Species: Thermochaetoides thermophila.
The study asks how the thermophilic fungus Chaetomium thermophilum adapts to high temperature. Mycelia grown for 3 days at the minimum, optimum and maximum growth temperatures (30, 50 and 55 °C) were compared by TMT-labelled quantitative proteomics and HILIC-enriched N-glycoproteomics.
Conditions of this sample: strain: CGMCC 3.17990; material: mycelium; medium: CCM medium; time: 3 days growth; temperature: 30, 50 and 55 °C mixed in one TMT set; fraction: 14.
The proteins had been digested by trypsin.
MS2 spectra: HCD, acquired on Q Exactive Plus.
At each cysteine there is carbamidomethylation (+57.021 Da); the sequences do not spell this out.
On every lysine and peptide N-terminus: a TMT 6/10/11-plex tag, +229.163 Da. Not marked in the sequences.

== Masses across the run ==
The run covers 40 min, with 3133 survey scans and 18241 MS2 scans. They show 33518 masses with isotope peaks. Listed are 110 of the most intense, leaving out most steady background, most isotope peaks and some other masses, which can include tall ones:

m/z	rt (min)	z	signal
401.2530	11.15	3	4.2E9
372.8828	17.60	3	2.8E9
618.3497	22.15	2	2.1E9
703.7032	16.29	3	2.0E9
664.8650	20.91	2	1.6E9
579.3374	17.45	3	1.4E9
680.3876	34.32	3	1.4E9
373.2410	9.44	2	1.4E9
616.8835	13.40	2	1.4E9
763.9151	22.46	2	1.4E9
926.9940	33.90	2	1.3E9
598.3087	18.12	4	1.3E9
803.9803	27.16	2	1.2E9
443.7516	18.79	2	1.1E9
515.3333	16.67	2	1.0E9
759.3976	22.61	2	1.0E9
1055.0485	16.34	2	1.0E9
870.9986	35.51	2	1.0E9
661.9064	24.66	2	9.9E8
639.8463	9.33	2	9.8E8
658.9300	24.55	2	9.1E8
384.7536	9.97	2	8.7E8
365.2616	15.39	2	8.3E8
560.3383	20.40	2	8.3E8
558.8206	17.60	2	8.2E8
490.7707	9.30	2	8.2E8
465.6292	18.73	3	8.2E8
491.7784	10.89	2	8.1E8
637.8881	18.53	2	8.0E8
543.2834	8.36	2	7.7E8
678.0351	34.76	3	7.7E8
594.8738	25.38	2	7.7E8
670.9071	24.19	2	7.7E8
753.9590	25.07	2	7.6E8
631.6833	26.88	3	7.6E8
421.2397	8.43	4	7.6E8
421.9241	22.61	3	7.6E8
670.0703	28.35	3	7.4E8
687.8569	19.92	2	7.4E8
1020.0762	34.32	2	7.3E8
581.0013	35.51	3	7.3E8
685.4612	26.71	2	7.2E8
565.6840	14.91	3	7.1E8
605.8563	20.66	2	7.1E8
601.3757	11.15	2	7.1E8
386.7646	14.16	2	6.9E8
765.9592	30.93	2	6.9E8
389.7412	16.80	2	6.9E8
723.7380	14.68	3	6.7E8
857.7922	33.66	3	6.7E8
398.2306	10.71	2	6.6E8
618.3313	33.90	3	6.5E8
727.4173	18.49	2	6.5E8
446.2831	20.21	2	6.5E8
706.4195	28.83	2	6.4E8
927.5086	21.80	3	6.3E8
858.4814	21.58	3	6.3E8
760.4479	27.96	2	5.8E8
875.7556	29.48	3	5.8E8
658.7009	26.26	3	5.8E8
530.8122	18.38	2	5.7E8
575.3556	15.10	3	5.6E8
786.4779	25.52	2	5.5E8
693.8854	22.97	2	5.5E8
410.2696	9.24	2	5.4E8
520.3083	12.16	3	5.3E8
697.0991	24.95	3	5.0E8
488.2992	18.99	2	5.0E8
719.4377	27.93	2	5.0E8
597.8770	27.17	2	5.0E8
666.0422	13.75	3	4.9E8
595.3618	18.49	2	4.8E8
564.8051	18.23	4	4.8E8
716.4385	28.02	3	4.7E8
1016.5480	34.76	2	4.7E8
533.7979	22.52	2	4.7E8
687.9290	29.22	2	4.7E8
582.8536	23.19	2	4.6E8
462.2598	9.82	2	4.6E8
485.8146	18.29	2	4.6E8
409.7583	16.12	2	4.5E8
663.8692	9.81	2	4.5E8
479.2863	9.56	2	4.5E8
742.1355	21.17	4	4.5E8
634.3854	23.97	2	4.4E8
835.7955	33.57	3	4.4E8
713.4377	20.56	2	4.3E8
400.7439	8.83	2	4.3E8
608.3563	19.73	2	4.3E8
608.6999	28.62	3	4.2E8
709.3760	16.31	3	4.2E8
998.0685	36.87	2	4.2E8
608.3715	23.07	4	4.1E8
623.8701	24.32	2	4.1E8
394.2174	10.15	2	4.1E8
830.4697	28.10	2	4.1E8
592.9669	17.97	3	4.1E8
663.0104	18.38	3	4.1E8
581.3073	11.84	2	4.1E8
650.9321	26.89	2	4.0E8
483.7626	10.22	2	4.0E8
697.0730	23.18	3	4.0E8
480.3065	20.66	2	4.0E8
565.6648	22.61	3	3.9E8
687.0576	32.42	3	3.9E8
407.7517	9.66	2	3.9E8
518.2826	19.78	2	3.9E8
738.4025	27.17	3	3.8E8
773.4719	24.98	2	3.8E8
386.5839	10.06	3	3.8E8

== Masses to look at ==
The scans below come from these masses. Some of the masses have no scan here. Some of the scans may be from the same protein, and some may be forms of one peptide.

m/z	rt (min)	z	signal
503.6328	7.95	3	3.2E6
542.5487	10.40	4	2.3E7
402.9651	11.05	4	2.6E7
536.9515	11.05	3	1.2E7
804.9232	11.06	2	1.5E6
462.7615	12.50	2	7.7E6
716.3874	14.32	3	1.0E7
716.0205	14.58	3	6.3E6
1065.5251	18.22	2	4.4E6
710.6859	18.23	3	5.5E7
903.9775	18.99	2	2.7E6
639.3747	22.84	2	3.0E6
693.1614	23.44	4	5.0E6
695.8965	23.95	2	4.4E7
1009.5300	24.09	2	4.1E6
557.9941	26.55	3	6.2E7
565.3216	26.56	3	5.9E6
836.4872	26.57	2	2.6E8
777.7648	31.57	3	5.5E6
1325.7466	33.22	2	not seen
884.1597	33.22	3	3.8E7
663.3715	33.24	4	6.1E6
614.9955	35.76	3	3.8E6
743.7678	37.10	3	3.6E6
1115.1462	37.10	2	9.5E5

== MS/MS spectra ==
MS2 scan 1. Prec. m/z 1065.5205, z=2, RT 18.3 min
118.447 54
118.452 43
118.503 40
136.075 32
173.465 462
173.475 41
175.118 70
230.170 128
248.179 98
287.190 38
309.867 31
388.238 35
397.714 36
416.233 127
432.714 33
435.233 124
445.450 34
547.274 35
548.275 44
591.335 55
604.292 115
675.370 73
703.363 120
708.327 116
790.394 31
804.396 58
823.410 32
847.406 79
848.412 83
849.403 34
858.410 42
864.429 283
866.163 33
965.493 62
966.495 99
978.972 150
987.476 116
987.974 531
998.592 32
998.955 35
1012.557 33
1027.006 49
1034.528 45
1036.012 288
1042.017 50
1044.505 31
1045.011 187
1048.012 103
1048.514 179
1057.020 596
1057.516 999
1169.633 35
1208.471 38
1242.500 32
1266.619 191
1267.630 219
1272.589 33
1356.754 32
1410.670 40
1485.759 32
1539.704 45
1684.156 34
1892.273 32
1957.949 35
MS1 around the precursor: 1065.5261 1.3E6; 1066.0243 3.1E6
Hits:
- GEMGVYVVSDGSERPYR (confidence 99%)
Explained peaks: 175.118 (y1), 435.233 (y3), 591.335 (y4), 864.429 (y7), 287.190 (b1), 416.233 (b2), 547.274 (b3), 604.292 (b4), 703.363 (b5), 965.493 (b7), 1266.619 (b10), 1410.670 (b12), 1539.704 (b13), 848.412 (b14++), 847.406 (y7-NH3), 849.403 (y15-NH3++), 388.238 (a2), 675.370 (a5), 1057.020 (parent-NH3++), 136.075 (Imm-Y), 230.170 (tag ion), 1057.516 (parent-NH3++ 13C), 1267.630 (b10 13C)

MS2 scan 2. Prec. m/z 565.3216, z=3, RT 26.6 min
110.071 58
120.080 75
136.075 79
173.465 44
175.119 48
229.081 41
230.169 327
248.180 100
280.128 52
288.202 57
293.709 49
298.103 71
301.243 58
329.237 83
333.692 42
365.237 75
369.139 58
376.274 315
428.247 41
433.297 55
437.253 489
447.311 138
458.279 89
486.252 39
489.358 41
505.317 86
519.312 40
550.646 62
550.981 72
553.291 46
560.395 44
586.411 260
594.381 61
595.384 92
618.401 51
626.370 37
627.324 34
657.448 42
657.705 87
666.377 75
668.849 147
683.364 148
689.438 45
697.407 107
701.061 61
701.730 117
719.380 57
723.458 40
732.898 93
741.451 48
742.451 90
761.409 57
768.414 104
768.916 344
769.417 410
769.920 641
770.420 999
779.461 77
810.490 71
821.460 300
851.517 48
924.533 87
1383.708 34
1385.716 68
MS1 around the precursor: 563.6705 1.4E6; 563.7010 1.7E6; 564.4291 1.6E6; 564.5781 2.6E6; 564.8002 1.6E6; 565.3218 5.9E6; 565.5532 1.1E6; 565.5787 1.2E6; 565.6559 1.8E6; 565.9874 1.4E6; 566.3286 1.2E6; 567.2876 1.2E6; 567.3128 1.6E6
Hits:
- VLTYDQYLAK plus a sodium ion in place of a proton (+21.982 Da), site not determined (confidence 40%)
Explained peaks: 376.274 (y1), 447.311 (y2), 560.395 (y3), 723.458 (y4), 851.517 (y5), 683.364 (y9++), 329.237 (b1), 486.252 (y6-NH3++), 301.243 (a1), 136.075 (Imm-Y), 230.169 (tag ion)

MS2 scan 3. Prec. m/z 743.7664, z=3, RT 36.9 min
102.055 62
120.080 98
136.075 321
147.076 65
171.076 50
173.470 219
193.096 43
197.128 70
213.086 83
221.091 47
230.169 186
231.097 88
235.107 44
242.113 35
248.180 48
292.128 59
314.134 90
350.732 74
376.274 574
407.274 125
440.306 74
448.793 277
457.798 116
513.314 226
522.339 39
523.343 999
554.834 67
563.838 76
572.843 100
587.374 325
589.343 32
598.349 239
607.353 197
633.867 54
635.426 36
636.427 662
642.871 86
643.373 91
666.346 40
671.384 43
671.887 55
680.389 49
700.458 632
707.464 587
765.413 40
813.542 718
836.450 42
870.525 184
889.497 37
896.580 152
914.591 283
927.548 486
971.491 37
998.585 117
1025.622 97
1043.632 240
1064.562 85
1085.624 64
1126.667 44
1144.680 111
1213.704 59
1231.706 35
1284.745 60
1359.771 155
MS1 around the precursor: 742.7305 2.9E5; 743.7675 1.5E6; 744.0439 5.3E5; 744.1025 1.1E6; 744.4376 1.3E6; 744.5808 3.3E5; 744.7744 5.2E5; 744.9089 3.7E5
Hits:
- PLFILTETSAGYALFK (confidence 99%)
Explained peaks: 376.274 (y1), 523.343 (y2), 636.427 (y3), 707.464 (y4), 870.525 (y5), 927.548 (y6), 998.585 (y7), 1085.624 (y8), 440.306 (b2), 587.374 (b3), 700.458 (b4), 813.542 (b5), 914.591 (b6), 1043.632 (b7), 1144.680 (b8), 1231.706 (b9), 1359.771 (b11), 896.580 (b6-H2O), 1025.622 (b7-H2O), 1126.667 (b8-H2O), 1213.704 (b9-H2O), 1284.745 (b10-H2O), 193.096 (GY-CO internal), 213.086 (TE-H2O internal), 221.091 (GY internal), 231.097 (TE internal), 235.107 (YA internal), 292.128 (AGY internal), 102.055 (Imm-E), 120.080 (Imm-F), 136.075 (Imm-Y), 230.169 (tag ion)

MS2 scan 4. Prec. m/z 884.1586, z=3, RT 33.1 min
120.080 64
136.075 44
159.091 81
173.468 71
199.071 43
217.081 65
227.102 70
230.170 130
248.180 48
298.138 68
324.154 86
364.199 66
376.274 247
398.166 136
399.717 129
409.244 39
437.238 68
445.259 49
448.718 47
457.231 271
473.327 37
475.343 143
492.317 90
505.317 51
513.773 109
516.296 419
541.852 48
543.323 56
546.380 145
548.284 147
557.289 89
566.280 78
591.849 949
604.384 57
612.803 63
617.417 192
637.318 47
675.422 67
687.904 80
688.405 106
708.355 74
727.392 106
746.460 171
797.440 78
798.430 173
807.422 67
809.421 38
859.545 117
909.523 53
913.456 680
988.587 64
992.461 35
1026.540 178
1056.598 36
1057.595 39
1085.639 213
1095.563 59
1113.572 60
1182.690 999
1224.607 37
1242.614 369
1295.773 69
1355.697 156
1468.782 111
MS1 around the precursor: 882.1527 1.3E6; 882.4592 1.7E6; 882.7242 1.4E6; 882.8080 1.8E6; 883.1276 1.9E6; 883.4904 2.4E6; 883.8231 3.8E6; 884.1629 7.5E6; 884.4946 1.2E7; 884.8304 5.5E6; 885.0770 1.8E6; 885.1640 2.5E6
Hits:
- TNAPNADLSEILPPEIEAAVK (confidence 99%)
Explained peaks: 376.274 (y1), 475.343 (y2), 546.380 (y3), 617.417 (y4), 746.460 (y5), 859.545 (y6), 988.587 (y7), 1085.639 (y8), 543.323 (y8++), 1182.690 (y9), 591.849 (y9++), 1295.773 (y10), 445.259 (b2), 516.296 (b3), 727.392 (b5), 798.430 (b6), 913.456 (b7), 1026.540 (b8), 1113.572 (b9), 1242.614 (b10), 1355.697 (b11), 1468.782 (b12), 1095.563 (b9-H2O), 1224.607 (b10-H2O), 199.071 (SE-H2O internal), 217.081 (SE internal), 227.102 (PE internal), 324.154 (PPE internal), 398.166 (PNAD internal), 437.238 (LPPE internal), 566.280 (PPEIE internal), 637.318 (PPEIEA internal), 230.170 (tag ion)

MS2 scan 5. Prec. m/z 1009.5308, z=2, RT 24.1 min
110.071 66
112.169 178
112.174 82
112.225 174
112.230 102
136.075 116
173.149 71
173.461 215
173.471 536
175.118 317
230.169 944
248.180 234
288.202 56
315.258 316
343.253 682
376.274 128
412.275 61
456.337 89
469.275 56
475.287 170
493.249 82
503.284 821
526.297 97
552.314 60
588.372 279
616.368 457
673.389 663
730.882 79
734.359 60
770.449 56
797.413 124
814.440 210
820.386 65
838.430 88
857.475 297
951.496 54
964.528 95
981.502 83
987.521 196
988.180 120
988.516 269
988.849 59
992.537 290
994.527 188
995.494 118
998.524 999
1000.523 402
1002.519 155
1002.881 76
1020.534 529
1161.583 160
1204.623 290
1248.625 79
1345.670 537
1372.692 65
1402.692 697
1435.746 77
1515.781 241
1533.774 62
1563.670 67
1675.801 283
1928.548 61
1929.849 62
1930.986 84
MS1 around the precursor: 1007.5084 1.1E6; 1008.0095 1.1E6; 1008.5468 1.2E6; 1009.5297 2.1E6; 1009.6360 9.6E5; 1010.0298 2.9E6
Hits:
- LCLGPSYPSPSSGPTLR (confidence 99%)
Explained peaks: 175.118 (y1), 288.202 (y2), 814.440 (y8), 998.524 (y10), 1161.583 (y11), 1248.625 (y12), 1345.670 (y13), 1402.692 (y14), 1515.781 (y15), 1675.801 (y16), 343.253 (b1), 503.284 (b2), 616.368 (b3), 673.389 (b4), 770.449 (b5), 857.475 (b6), 1020.534 (b7), 1204.623 (b9), 469.275 (y4-NH3), 526.297 (y5-NH3), 797.413 (y8-NH3), 981.502 (y10-NH3), 1002.519 (b7-H2O), 315.258 (a1), 475.287 (a2), 588.372 (a3), 992.537 (a7), 1000.523 (parent-H2O++), 136.075 (Imm-Y), 230.169 (tag ion)

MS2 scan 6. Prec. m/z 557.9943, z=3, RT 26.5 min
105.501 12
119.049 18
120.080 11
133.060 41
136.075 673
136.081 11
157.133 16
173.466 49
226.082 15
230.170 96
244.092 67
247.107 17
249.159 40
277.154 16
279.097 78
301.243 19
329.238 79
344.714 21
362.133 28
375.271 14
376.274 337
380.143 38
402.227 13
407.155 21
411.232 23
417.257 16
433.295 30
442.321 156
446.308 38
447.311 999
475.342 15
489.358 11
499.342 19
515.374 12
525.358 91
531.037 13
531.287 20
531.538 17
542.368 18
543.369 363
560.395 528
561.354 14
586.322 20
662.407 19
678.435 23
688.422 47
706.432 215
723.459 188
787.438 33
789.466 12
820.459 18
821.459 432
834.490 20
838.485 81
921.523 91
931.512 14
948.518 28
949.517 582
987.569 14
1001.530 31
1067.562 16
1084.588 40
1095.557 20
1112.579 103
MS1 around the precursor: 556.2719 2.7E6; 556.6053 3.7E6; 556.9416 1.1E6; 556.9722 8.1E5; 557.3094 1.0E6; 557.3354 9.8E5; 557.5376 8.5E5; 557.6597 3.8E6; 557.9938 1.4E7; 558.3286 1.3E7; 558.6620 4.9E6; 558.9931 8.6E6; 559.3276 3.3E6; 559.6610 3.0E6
Hits:
- VLTYDQYLAK (confidence 99%)
Explained peaks: 376.274 (y1), 447.311 (y2), 560.395 (y3), 723.459 (y4), 329.238 (b1), 442.321 (b2), 543.369 (b3), 706.432 (b4), 821.459 (b5), 949.517 (b6), 1112.579 (b7), 834.490 (y5-NH3), 525.358 (b3-H2O), 688.422 (b4-H2O), 931.512 (b6-H2O), 1095.557 (b7-NH3), 301.243 (a1), 515.374 (a3), 678.435 (a4), 921.523 (a6), 1084.588 (a7), 244.092 (DQ internal), 249.159 (YL-CO internal), 277.154 (YL internal), 279.097 (YD internal), 362.133 (TYD-H2O internal), 380.143 (TYD internal), 407.155 (YDQ internal), 136.075 (Imm-Y), 230.170 (tag ion)
Likely interfering peptide: LSIEDVDLQGK, 3+, precursor 558.99. Ions: 433.295 (y2), 561.354 (y3), 787.438 (b5), 789.466 (y5), 1001.530 (b7)

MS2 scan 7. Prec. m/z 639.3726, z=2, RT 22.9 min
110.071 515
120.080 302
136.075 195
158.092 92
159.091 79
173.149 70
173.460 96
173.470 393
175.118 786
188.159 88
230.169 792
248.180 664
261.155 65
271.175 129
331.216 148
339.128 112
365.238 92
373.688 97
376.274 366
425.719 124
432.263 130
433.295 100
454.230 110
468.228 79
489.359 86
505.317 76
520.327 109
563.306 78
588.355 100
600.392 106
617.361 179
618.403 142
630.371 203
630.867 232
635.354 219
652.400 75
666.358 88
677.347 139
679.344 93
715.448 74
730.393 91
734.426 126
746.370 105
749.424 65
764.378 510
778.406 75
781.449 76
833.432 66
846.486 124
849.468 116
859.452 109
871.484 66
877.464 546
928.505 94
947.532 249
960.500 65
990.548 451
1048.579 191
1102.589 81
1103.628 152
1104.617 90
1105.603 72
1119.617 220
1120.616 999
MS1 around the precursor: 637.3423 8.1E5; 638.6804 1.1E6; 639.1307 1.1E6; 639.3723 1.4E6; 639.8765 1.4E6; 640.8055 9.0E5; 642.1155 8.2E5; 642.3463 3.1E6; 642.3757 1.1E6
Hits:
- TTMNSILLR (confidence 99%)
Explained peaks: 175.118 (y1), 715.448 (y6), 846.486 (y7), 947.532 (y8), 331.216 (b1), 432.263 (b2), 563.306 (b3), 677.347 (b4), 764.378 (b5), 877.464 (b6), 990.548 (b7), 1103.628 (b8), 158.092 (y1-NH3), 271.175 (y2-NH3), 746.370 (b5-H2O), 859.452 (b6-H2O), 849.468 (a6), 630.371 (parent-H2O++), 630.867 (parent-NH3++), 230.169 (tag ion)

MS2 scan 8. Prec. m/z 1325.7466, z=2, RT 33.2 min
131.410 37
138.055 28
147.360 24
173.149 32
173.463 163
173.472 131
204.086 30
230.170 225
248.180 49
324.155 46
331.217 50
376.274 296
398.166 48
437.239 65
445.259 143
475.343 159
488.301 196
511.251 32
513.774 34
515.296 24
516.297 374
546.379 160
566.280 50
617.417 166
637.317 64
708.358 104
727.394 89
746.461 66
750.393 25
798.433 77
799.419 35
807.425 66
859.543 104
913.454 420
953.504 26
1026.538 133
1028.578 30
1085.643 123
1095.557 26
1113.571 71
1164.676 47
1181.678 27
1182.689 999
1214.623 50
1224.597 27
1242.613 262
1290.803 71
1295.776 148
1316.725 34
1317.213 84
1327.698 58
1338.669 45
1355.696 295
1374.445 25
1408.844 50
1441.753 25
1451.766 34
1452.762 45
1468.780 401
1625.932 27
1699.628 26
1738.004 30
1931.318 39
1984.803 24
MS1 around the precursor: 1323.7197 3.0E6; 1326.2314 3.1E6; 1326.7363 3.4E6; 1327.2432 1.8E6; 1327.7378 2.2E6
Same neutral mass as scan 4, at another charge and at about the same time. The peaks in common include scan 4's y2, y3, y4, y5, y6, y8, y9 and y10.
Hits:
- TNAPNADLSEILPPEIEAAVK (confidence 90%)
Explained peaks: 376.274 (y1), 475.343 (y2), 546.379 (y3), 617.417 (y4), 746.461 (y5), 859.543 (y6), 1085.643 (y8), 1182.689 (y9), 1295.776 (y10), 1738.004 (y14), 331.217 (b1), 445.259 (b2), 516.297 (b3), 727.394 (b5), 798.433 (b6), 913.454 (b7), 1026.538 (b8), 1113.571 (b9), 1242.613 (b10), 1355.696 (b11), 1468.780 (b12), 1164.676 (y9-H2O), 1095.557 (b9-H2O), 1224.597 (b10-H2O), 1338.669 (b11-NH3), 1451.766 (b12-NH3), 488.301 (a3), 1214.623 (a10), 1327.698 (a11), 1316.725 (parent-H2O++), 1317.213 (parent-NH3++), 324.155 (PPE internal), 398.166 (PNAD internal), 437.239 (LPPE internal), 511.251 (PNADL internal), 566.280 (PPEIE internal), 637.317 (PPEIEA internal), 230.170 (tag ion), 1452.762 (b12-NH3 13C)

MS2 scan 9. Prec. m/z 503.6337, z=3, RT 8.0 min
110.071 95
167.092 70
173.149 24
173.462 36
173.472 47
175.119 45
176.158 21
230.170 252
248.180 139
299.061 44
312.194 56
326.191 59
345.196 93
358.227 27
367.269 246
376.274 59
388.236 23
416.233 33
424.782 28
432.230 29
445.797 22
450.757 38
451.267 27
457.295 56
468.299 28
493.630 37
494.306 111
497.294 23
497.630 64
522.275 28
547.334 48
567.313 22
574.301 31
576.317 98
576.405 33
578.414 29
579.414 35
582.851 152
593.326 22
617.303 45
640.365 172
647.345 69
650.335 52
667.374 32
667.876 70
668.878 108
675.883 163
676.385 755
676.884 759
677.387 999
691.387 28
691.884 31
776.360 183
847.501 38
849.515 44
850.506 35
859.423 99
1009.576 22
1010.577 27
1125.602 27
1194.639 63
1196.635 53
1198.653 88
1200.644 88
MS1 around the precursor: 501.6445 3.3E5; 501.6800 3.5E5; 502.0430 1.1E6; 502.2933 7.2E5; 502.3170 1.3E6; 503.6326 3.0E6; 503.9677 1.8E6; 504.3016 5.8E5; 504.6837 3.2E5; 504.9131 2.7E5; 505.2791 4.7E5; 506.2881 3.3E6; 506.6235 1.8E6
Hits:
- DASASDKK (confidence 99%)
Explained peaks: 376.274 (y1), 367.269 (y2++), 424.782 (y3++), 468.299 (y4++), 547.334 (y6++), 582.851 (y7++), 345.196 (b1), 416.233 (b2), 574.301 (b4), 776.360 (b6), 567.313 (b7++), 388.236 (a2), 497.630 (parent-H2O+++), 230.170 (tag ion)

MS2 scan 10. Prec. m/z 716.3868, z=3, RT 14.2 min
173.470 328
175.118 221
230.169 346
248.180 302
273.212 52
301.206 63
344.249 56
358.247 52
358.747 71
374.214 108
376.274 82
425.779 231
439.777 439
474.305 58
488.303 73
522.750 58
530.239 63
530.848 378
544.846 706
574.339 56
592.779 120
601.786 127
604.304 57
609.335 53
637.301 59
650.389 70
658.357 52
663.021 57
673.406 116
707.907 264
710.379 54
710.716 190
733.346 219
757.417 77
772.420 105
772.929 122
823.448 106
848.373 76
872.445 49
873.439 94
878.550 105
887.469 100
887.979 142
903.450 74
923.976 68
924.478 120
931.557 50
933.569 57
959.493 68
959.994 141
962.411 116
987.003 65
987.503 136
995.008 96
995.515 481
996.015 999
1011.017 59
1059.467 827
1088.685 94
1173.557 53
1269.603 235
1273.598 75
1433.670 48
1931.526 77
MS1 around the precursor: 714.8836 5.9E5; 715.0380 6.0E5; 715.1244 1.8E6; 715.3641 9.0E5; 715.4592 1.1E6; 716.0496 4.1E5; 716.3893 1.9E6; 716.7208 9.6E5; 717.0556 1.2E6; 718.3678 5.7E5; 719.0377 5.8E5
Hits:
- AGKYPLPNDETEQAR (confidence 99%)
Explained peaks: 175.118 (y1), 374.214 (y3), 604.304 (y5), 733.346 (y6), 848.373 (y7), 962.411 (y8), 1059.467 (y9), 530.239 (y9++), 1269.603 (y11), 923.976 (y14++), 301.206 (b1), 358.247 (b3++), 878.550 (b4), 439.777 (b4++), 488.303 (b5++), 1088.685 (b6), 544.846 (b6++), 650.389 (b8++), 707.907 (b9++), 772.420 (b10++), 887.469 (b12++), 273.212 (a1), 710.379 (parent-H2O+++), 710.716 (parent-NH3+++), 230.169 (tag ion), 772.929 (b10++ 13C), 924.478 (y14++ 13C)

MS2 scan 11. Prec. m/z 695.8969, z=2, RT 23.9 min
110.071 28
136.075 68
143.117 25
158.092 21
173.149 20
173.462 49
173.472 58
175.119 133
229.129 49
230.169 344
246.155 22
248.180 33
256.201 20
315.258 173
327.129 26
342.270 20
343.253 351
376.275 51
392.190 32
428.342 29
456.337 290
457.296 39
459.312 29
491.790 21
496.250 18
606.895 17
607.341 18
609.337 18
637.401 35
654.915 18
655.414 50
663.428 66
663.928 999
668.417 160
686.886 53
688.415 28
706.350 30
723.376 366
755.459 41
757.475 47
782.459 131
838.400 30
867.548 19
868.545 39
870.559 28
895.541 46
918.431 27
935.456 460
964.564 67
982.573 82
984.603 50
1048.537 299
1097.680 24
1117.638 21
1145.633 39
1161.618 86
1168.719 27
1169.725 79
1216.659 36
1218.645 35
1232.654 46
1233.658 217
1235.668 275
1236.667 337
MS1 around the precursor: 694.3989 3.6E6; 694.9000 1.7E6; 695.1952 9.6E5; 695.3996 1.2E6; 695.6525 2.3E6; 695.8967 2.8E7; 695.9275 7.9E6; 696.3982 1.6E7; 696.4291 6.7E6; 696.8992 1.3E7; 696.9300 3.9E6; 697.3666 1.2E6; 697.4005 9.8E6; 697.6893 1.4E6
Hits:
- ILPDNLSYAR (confidence 99%)
Explained peaks: 175.119 (y1), 246.155 (y2), 496.250 (y4), 609.337 (y5), 723.376 (y6), 838.400 (y7), 935.456 (y8), 1048.537 (y9), 343.253 (b1), 456.337 (b2), 668.417 (b4), 782.459 (b5), 895.541 (b6), 982.573 (b7), 1145.633 (b8), 158.092 (y1-NH3), 229.129 (y2-NH3), 392.190 (y3-NH3), 706.350 (y6-NH3), 918.431 (y8-NH3), 964.564 (b7-H2O), 315.258 (a1), 428.342 (a2), 867.548 (a6), 1117.638 (a8), 686.886 (parent-H2O++), 327.129 (PDN internal), 136.075 (Imm-Y), 230.169 (tag ion)

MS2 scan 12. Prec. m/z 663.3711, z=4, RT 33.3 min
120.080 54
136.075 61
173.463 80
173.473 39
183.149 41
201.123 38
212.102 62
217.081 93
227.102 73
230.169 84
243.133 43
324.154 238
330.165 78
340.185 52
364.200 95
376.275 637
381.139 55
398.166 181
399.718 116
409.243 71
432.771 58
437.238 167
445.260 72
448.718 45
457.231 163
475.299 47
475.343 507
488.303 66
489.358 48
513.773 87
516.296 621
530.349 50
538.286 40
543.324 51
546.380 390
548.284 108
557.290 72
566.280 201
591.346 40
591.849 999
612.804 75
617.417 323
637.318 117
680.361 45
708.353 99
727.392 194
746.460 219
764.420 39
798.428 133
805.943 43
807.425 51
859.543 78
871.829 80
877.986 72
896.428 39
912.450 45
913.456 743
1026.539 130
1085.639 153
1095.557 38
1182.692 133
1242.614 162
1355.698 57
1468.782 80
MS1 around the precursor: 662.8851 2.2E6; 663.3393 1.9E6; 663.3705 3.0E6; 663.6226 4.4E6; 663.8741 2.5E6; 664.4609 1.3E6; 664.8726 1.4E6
Same neutral mass as scan 4, in a different charge state and at about the same time. The peaks in common include scan 4's y3, y4, y5, y6, y8, y8++, y9 and y9++.
Hits:
- TNAPNADLSEILPPEIEAAVK (confidence 99%)
Explained peaks: 376.275 (y1), 475.343 (y2), 546.380 (y3), 617.417 (y4), 746.460 (y5), 859.543 (y6), 1085.639 (y8), 543.324 (y8++), 1182.692 (y9), 591.849 (y9++), 445.260 (b2), 516.296 (b3), 727.392 (b5), 798.428 (b6), 913.456 (b7), 1026.539 (b8), 1242.614 (b10), 1355.698 (b11), 1468.782 (b12), 896.428 (b7-NH3), 1095.557 (b9-H2O), 488.303 (a3), 201.123 (LS internal), 212.102 (PN internal), 217.081 (SE internal), 227.102 (PE internal), 243.133 (EI internal), 324.154 (PPE internal), 330.165 (LSE internal), 340.185 (PEI internal), 398.166 (PNAD internal), 437.238 (LPPE internal), 566.280 (PPEIE internal), 637.318 (PPEIEA internal), 230.169 (tag ion)

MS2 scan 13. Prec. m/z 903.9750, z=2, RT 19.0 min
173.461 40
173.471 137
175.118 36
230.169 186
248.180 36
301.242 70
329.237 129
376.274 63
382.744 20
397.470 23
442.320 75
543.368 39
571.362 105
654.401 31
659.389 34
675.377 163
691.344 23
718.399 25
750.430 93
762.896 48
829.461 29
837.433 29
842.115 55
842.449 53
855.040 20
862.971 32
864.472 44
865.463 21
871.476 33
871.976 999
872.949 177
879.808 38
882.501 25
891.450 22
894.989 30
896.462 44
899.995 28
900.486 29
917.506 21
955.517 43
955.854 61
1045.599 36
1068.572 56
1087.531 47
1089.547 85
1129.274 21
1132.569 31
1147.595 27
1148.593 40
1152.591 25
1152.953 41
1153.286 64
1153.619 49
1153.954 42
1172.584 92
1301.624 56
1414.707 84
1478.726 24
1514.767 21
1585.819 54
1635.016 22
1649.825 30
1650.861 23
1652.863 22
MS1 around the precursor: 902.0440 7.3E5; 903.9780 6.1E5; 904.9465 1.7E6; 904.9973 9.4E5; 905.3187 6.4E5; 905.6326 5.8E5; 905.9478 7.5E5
Hits:
- VLEM[Oxidation]PTTDLGASATR (confidence 99%)
Explained peaks: 175.118 (y1), 675.377 (y7), 891.450 (y9), 1089.547 (y11), 329.237 (b1), 442.320 (b2), 571.362 (b3), 718.399 (b4), 1132.569 (b8), 1172.584 (y12-CH4SO), 1301.624 (y13-CH4SO), 1414.707 (y14-CH4SO), 654.401 (b4-CH4SO), 1068.572 (b8-CH4SO), 301.242 (a1), 543.368 (a3), 871.976 (parent-CH4SO++), 230.169 (tag ion)

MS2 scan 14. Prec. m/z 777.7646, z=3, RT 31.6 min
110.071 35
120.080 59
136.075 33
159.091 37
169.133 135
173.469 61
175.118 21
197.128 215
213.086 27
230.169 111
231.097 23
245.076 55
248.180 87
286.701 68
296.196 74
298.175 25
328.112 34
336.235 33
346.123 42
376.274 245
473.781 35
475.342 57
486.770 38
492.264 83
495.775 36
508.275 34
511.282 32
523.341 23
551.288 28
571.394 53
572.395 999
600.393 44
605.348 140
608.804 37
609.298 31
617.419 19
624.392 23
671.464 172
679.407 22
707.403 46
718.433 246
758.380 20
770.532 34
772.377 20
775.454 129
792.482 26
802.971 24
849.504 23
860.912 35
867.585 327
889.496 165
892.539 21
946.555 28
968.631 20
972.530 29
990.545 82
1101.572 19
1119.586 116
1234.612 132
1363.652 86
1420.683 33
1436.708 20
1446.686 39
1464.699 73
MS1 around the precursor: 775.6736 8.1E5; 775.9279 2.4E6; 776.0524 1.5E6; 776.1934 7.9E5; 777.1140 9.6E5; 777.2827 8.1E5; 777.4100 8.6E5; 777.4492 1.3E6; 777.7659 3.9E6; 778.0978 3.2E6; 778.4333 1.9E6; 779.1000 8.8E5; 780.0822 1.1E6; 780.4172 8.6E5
Hits:
- FDILGNTEDETPVVPVK (confidence 99%)
Explained peaks: 376.274 (y1), 475.342 (y2), 572.395 (y3), 286.701 (y3++), 671.464 (y4), 336.235 (y4++), 770.532 (y5), 867.585 (y6), 968.631 (y7), 492.264 (b2), 605.348 (b3), 718.433 (b4), 775.454 (b5), 889.496 (b6), 990.545 (b7), 1119.586 (b8), 1234.612 (b9), 1363.652 (b10), 1464.699 (b11), 972.530 (b7-H2O), 1101.572 (b8-H2O), 1446.686 (b11-H2O), 1436.708 (a11), 169.133 (PV-CO internal), 197.128 (PV internal), 213.086 (TE-H2O internal), 231.097 (TE internal), 245.076 (ED internal), 296.196 (PVV internal), 298.175 (TPV internal), 328.112 (TED-H2O internal), 346.123 (TED internal), 120.080 (Imm-F), 230.169 (tag ion)

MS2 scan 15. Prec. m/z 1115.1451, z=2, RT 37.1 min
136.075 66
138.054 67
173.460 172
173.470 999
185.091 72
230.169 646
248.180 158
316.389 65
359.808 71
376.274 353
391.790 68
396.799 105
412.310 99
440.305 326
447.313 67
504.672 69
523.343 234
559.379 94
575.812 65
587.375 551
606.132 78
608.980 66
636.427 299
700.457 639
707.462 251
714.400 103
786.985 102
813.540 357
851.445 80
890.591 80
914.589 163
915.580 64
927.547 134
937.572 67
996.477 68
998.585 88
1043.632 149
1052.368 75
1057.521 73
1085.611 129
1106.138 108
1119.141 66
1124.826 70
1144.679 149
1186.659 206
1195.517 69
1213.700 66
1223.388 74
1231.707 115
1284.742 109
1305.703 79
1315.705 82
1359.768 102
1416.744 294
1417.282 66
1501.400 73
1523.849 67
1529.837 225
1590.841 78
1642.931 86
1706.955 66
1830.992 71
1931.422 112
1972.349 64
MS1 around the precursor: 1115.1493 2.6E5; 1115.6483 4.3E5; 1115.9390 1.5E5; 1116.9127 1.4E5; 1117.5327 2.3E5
The same neutral mass as scan 3, at another charge and at about the same time. The peaks in common include that scan's b11, y1, y2, y3, y4, y6, y7 and y8.
Hits:
- PLFILTETSAGYALFK (confidence 99%)
Explained peaks: 376.274 (y1), 523.343 (y2), 636.427 (y3), 707.462 (y4), 927.547 (y6), 998.585 (y7), 1085.611 (y8), 1186.659 (y9), 1315.705 (y10), 1416.744 (y11), 1529.837 (y12), 1642.931 (y13), 440.305 (b2), 587.375 (b3), 700.457 (b4), 813.540 (b5), 914.589 (b6), 1043.632 (b7), 1144.679 (b8), 1231.707 (b9), 1359.768 (b11), 1706.955 (b14), 1213.700 (b9-H2O), 1284.742 (b10-H2O), 412.310 (a2), 559.379 (a3), 1106.138 (parent-H2O++), 136.075 (Imm-Y), 230.169 (tag ion)

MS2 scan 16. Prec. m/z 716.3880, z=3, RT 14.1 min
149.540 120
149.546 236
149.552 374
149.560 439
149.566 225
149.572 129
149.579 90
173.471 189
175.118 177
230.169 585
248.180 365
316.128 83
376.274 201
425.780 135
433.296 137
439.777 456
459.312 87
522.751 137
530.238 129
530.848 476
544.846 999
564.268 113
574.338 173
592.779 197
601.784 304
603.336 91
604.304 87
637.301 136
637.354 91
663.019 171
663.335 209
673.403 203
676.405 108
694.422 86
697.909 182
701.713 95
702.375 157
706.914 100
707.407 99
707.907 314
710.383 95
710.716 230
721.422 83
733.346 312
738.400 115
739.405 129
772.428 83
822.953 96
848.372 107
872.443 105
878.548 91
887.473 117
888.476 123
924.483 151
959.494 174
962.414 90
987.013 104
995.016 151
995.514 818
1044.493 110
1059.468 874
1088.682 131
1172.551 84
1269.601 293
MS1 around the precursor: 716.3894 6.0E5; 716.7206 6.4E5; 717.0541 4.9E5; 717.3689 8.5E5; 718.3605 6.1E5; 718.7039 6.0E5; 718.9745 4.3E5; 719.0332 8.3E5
Same precursor as scan 10 and at about the same time. Recurring here: scan 10's y1, y5, y6, y7, y8, y9, y9++ and y11.
Hits:
- AGKYPLPNDETEQAR (confidence 99%)
Explained peaks: 175.118 (y1), 604.304 (y5), 733.346 (y6), 848.372 (y7), 962.414 (y8), 1059.468 (y9), 530.238 (y9++), 1172.551 (y10), 1269.601 (y11), 878.548 (b4), 439.777 (b4++), 1088.682 (b6), 544.846 (b6++), 707.907 (b9++), 772.428 (b10++), 822.953 (b11++), 887.473 (b12++), 987.013 (b14++), 710.383 (parent-H2O+++), 710.716 (parent-NH3+++), 230.169 (tag ion)

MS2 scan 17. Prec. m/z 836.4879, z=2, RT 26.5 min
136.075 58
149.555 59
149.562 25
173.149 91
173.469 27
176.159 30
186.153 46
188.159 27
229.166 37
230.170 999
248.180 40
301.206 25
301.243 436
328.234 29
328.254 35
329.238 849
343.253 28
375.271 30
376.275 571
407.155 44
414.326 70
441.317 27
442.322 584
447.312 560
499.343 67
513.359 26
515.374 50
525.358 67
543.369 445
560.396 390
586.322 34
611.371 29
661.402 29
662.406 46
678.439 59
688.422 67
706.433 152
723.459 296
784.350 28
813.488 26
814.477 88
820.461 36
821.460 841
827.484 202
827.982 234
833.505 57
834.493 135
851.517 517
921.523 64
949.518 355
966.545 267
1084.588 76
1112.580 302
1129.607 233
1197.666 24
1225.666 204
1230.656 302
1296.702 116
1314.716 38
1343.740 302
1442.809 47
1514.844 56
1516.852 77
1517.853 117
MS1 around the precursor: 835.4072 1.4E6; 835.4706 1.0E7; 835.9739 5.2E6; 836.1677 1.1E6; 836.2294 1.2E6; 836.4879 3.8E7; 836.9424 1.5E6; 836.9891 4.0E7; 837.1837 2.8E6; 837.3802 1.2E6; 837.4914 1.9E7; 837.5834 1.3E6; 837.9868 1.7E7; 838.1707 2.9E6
Same neutral mass as scan 6, in a different charge state and at about the same time. Shared peaks include scan 6's b4, b5, b6, b7, y1, y2, y3 and y4.
Hits:
- VLTYDQYLAK (confidence 99%)
Explained peaks: 376.275 (y1), 447.312 (y2), 560.396 (y3), 723.459 (y4), 851.517 (y5), 966.545 (y6), 1129.607 (y7), 1230.656 (y8), 1343.740 (y9), 329.238 (b1), 442.322 (b2), 543.369 (b3), 706.433 (b4), 821.460 (b5), 949.518 (b6), 1112.580 (b7), 1225.666 (b8), 1296.702 (b9), 834.493 (y5-NH3), 525.358 (b3-H2O), 688.422 (b4-H2O), 301.243 (a1), 414.326 (a2), 515.374 (a3), 678.439 (a4), 921.523 (a6), 1084.588 (a7), 1197.666 (a8), 827.484 (parent-H2O++), 827.982 (parent-NH3++), 407.155 (YDQ internal), 136.075 (Imm-Y), 230.170 (tag ion)

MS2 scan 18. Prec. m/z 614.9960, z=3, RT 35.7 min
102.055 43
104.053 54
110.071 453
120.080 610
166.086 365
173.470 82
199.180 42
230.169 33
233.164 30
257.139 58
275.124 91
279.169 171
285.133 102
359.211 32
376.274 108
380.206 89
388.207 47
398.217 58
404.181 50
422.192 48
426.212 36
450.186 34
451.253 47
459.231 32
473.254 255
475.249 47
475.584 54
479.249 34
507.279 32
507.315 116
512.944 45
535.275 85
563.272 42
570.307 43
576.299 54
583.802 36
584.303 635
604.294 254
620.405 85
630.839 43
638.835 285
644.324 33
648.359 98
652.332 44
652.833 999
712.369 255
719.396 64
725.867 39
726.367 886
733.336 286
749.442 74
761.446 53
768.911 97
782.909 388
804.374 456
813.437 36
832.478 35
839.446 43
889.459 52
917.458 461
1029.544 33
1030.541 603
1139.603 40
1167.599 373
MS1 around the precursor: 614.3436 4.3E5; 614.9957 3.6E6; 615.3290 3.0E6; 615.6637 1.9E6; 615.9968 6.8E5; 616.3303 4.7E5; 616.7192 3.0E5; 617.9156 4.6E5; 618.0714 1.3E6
Hits:
- ENMEALIHHFLLF (confidence 99%)
Explained peaks: 166.086 (y1), 279.169 (y2), 813.437 (y6), 359.211 (b1), 473.254 (b2), 604.294 (b3), 733.336 (b4), 804.374 (b5), 917.458 (b6), 1030.541 (b7), 1167.599 (b8), 584.303 (b8++), 652.833 (b9++), 726.367 (b10++), 782.909 (b11++), 839.446 (b12++), 644.324 (b9-NH3++), 576.299 (a3), 889.459 (a6), 1139.603 (a8), 257.139 (HF-CO internal), 275.124 (HH internal), 285.133 (HF internal), 388.207 (IHH internal), 398.217 (HFL internal), 422.192 (HHF internal), 535.275 (IHHF internal), 102.055 (Imm-E), 104.053 (Imm-M), 110.071 (Imm-H), 120.080 (Imm-F), 230.169 (tag ion)

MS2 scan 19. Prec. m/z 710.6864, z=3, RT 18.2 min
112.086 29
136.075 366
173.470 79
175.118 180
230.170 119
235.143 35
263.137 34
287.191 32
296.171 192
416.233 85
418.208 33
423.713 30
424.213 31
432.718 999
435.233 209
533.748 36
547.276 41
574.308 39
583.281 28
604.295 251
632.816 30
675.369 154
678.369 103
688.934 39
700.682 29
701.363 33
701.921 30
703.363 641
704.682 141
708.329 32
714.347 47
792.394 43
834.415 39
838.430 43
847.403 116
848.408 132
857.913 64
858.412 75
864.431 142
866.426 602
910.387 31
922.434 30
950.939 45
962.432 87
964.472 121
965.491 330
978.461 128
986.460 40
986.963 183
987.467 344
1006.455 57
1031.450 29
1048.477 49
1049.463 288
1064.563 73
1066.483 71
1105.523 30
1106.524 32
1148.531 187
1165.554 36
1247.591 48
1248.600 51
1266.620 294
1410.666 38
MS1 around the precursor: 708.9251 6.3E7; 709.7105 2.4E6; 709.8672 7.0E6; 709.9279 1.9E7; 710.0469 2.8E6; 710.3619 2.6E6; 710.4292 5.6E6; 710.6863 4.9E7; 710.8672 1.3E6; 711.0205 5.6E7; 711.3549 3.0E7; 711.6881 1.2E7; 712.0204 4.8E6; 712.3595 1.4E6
The same neutral mass as scan 1, at another charge and at about the same time. Recurring here: that scan's b5, b7, b10, b12, b14++, y1, y3 and y7.
Hits:
- GEMGVYVVSDGSERPYR (confidence 99%)
Explained peaks: 175.118 (y1), 435.233 (y3), 296.171 (y4++), 864.431 (y7), 432.718 (y7++), 1066.483 (y9), 533.748 (y9++), 1165.554 (y10), 583.281 (y10++), 632.816 (y11++), 714.347 (y12++), 792.394 (y14++), 857.913 (y15++), 922.434 (y16++), 287.191 (b1), 416.233 (b2), 547.276 (b3), 604.295 (b4), 703.363 (b5), 866.426 (b6), 965.491 (b7), 1064.563 (b8), 1266.620 (b10), 1410.666 (b12), 848.408 (b14++), 978.461 (b16++), 418.208 (y3-NH3), 574.308 (y4-NH3), 847.403 (y7-NH3), 423.713 (y7-H2O++), 962.432 (y8-NH3), 1048.477 (y9-H2O), 1049.463 (y9-NH3), 1148.531 (y10-NH3), 1247.591 (y11-NH3), 1248.600 (b10-H2O), 675.369 (a5), 838.430 (a6), 704.682 (parent-H2O+++), 235.143 (VY-CO internal), 263.137 (VY internal), 112.086 (Imm-R-NH3), 136.075 (Imm-Y), 230.170 (tag ion), 424.213 (y7-H2O++ 13C), 858.412 (y15++ 13C)

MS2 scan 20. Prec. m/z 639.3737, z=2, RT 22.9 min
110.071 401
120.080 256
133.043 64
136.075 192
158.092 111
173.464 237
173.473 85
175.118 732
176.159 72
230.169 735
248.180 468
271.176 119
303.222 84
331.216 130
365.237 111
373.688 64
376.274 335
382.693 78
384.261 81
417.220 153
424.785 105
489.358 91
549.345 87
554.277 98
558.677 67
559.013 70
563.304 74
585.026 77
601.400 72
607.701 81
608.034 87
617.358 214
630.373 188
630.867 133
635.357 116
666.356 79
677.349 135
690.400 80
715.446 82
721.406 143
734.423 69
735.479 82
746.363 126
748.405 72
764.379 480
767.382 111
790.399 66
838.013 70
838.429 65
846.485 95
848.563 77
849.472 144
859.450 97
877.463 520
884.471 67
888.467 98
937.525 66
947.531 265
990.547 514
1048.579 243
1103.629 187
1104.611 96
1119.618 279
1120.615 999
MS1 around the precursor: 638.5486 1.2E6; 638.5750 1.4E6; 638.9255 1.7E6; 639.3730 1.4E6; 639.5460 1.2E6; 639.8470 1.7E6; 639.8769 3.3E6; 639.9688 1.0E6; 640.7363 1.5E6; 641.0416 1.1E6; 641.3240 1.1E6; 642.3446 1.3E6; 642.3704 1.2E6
The same precursor as scan 7 and at about the same time. Recurring here: that scan's b5, b6, b7, b8, y1, y6, y7 and y8.
Hits:
- TTMNSILLR (confidence 99%)
Explained peaks: 175.118 (y1), 601.400 (y5), 715.446 (y6), 846.485 (y7), 947.531 (y8), 331.216 (b1), 563.304 (b3), 677.349 (b4), 764.379 (b5), 877.463 (b6), 990.547 (b7), 1103.629 (b8), 158.092 (y1-NH3), 271.176 (y2-NH3), 384.261 (y3-NH3), 746.363 (b5-H2O), 859.450 (b6-H2O), 303.222 (a1), 849.472 (a6), 630.373 (parent-H2O++), 630.867 (parent-NH3++), 230.169 (tag ion)

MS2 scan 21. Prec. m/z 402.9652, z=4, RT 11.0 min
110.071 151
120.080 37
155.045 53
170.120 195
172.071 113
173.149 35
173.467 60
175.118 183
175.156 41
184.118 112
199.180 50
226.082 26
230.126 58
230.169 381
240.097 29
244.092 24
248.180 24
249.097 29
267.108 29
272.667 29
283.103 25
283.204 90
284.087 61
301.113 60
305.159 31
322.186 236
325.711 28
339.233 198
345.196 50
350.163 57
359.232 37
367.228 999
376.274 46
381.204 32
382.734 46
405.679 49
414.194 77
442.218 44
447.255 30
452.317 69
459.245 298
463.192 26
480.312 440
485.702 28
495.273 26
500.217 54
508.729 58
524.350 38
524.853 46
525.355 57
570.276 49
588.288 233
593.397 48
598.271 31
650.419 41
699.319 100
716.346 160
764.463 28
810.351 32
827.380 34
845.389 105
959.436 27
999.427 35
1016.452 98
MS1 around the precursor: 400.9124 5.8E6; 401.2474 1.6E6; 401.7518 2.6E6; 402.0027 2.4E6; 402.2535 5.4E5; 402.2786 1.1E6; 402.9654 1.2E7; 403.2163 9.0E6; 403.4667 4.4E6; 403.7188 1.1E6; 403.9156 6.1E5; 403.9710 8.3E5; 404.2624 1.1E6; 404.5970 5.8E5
Hits:
- HLIGNEQEHFR (confidence 99%)
Explained peaks: 175.118 (y1), 322.186 (y2), 459.245 (y3), 230.126 (y3++), 588.288 (y4), 716.346 (y5), 845.389 (y6), 959.436 (y7), 1016.452 (y8), 508.729 (y8++), 367.228 (b1), 184.118 (b1++), 480.312 (b2), 593.397 (b3), 650.419 (b4), 325.711 (b4++), 764.463 (b5), 382.734 (b5++), 447.255 (b6++), 305.159 (y2-NH3), 442.218 (y3-NH3), 570.276 (y4-H2O), 699.319 (y5-NH3), 350.163 (y5-NH3++), 827.380 (y6-H2O), 414.194 (y6-H2O++), 999.427 (y8-NH3), 500.217 (y8-NH3++), 339.233 (a1), 452.317 (a2), 172.071 (GN internal), 226.082 (NE-H2O internal), 244.092 (NE internal), 249.097 (EH-H2O internal), 267.108 (EH internal), 283.103 (GNE-H2O internal), 301.113 (GNE internal), 110.071 (Imm-H), 120.080 (Imm-F), 230.169 (tag ion)

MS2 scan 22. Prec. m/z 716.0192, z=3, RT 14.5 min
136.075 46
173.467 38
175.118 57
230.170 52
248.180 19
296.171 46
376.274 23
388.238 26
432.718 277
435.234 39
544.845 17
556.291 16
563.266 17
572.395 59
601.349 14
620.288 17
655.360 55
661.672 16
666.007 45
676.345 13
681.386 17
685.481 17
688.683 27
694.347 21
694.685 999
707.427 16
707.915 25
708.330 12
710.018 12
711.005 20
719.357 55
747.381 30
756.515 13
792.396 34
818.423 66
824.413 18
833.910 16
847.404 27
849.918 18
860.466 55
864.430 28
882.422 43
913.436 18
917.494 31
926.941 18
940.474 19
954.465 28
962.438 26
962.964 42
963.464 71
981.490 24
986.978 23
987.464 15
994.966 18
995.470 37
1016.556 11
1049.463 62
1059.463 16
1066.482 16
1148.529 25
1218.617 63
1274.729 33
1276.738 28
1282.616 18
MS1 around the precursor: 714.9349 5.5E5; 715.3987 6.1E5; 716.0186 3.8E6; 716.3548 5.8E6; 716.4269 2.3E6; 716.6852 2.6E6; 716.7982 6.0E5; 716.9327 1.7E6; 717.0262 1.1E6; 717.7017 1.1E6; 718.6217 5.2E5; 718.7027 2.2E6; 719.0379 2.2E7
Relative to scan 19, this peptide measures about 16.00 Da heavier. Shared peaks include that scan's y1, y3, y4++, y7, y7++, y9 and y14++. Shifted by that mass: that scan's b3 to 563.266, b4 to 620.288, b5 to 719.357, b6 to 882.422, b7 to 981.490.
Hits:
- GEM[Oxidation]GVYVVSDGSERPYR (confidence 99%)
Explained peaks: 175.118 (y1), 435.234 (y3), 296.171 (y4++), 864.430 (y7), 432.718 (y7++), 1066.482 (y9), 792.396 (y14++), 563.266 (b3), 620.288 (b4), 719.357 (b5), 882.422 (b6), 981.490 (b7), 1282.616 (b10), 847.404 (y7-NH3), 962.438 (y8-NH3), 1049.463 (y9-NH3), 1148.529 (y10-NH3), 556.291 (b4-CH4SO), 655.360 (b5-CH4SO), 818.423 (b6-CH4SO), 917.494 (b7-CH4SO), 1016.556 (b8-CH4SO), 1218.617 (b10-CH4SO), 388.238 (a2), 694.685 (parent-CH4SO+++), 710.018 (parent-H2O+++), 136.075 (Imm-Y), 230.170 (tag ion)

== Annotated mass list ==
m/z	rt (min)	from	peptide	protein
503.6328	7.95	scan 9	DASASDKK	Nucleolar protein 58 (G0RYF6)
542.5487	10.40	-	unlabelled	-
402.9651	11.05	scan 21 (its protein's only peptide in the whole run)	HLIGNEQEHFR	Beta-glucosidase cel3A (G0S404) (rests on one peptide)
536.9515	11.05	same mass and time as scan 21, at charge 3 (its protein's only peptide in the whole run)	HLIGNEQEHFR	Beta-glucosidase cel3A (G0S404) (rests on one peptide)
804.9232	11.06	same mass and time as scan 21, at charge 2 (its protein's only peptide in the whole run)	HLIGNEQEHFR	Beta-glucosidase cel3A (G0S404) (rests on one peptide)
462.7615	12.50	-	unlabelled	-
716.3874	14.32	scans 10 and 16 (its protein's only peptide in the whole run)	AGKYPLPNDETEQAR	Methyltransferase domain-containing protein (G0S947) (rests on one peptide)
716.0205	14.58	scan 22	GEM[Oxidation]GVYVVSDGSERPYR	NADH-ubiquinone oxidoreductase 49 kDa subunit-like protein (G0SCG0)
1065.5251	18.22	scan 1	GEMGVYVVSDGSERPYR	NADH-ubiquinone oxidoreductase 49 kDa subunit-like protein (G0SCG0)
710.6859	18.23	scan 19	GEMGVYVVSDGSERPYR	NADH-ubiquinone oxidoreductase 49 kDa subunit-like protein (G0SCG0)
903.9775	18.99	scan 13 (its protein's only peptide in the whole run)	VLEM[Oxidation]PTTDLGASATR	serine--tRNA ligase (G0RYP4) (rests on one peptide)
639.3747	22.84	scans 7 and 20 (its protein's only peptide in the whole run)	TTMNSILLR	asparagine--tRNA ligase (G0S2F5) (rests on one peptide)
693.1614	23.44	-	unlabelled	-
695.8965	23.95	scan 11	ILPDNLSYAR	Nucleolar protein 58 (G0RYF6)
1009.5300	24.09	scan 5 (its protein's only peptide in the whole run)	LCLGPSYPSPSSGPTLR	COQ3 (rests on one peptide)
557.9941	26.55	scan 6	VLTYDQYLAK	Hyaluronan/mRNA-binding protein domain-containing protein (G0S428)
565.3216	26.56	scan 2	VLTYDQYLAK and a sodium ion in place of a proton (+21.982 Da), position not fixed by the fragments (only a guess)	Hyaluronan/mRNA-binding protein domain-containing protein (G0S428), if the peptide is right
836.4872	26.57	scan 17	VLTYDQYLAK	Hyaluronan/mRNA-binding protein domain-containing protein (G0S428)
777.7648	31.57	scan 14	FDILGNTEDETPVVPVK	Hyaluronan/mRNA-binding protein domain-containing protein (G0S428)
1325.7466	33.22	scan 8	TNAPNADLSEILPPEIEAAVK	Nucleolar protein 58 (G0RYF6)
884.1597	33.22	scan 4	TNAPNADLSEILPPEIEAAVK	Nucleolar protein 58 (G0RYF6)
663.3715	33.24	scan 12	TNAPNADLSEILPPEIEAAVK	Nucleolar protein 58 (G0RYF6)
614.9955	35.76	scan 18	ENMEALIHHFLLF	NADH-ubiquinone oxidoreductase 49 kDa subunit-like protein (G0SCG0)
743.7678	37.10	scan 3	PLFILTETSAGYALFK	Nucleolar protein 58 (G0RYF6)
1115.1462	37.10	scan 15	PLFILTETSAGYALFK	Nucleolar protein 58 (G0RYF6)

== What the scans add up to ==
- Scans 1, 18, 19 and 22: 2 peptides of NADH-ubiquinone oxidoreductase 49 kDa subunit-like protein (CTHT_0057080, G0SCG0, Chaetomium thermophilum). These scans cover residues 416-428 and 448-464 of its 506 residues.
- Scans 3, 4, 8, 9, 11, 12 and 15: 4 peptides of Nucleolar protein 58 (CTHT_0006520, G0RYF6, Chaetomium thermophilum). These scans cover residues 2-17, 200-209, 218-238 and 474-481 of its 582 residues.
- Scans 6, 14 and 17: 2 peptides of Hyaluronan/mRNA-binding protein domain-containing protein (CTHT_0022330, G0S428, Chaetomium thermophilum). These scans cover residues 9-25 and 169-178 of its 302 residues. Scan 2 may belong here too.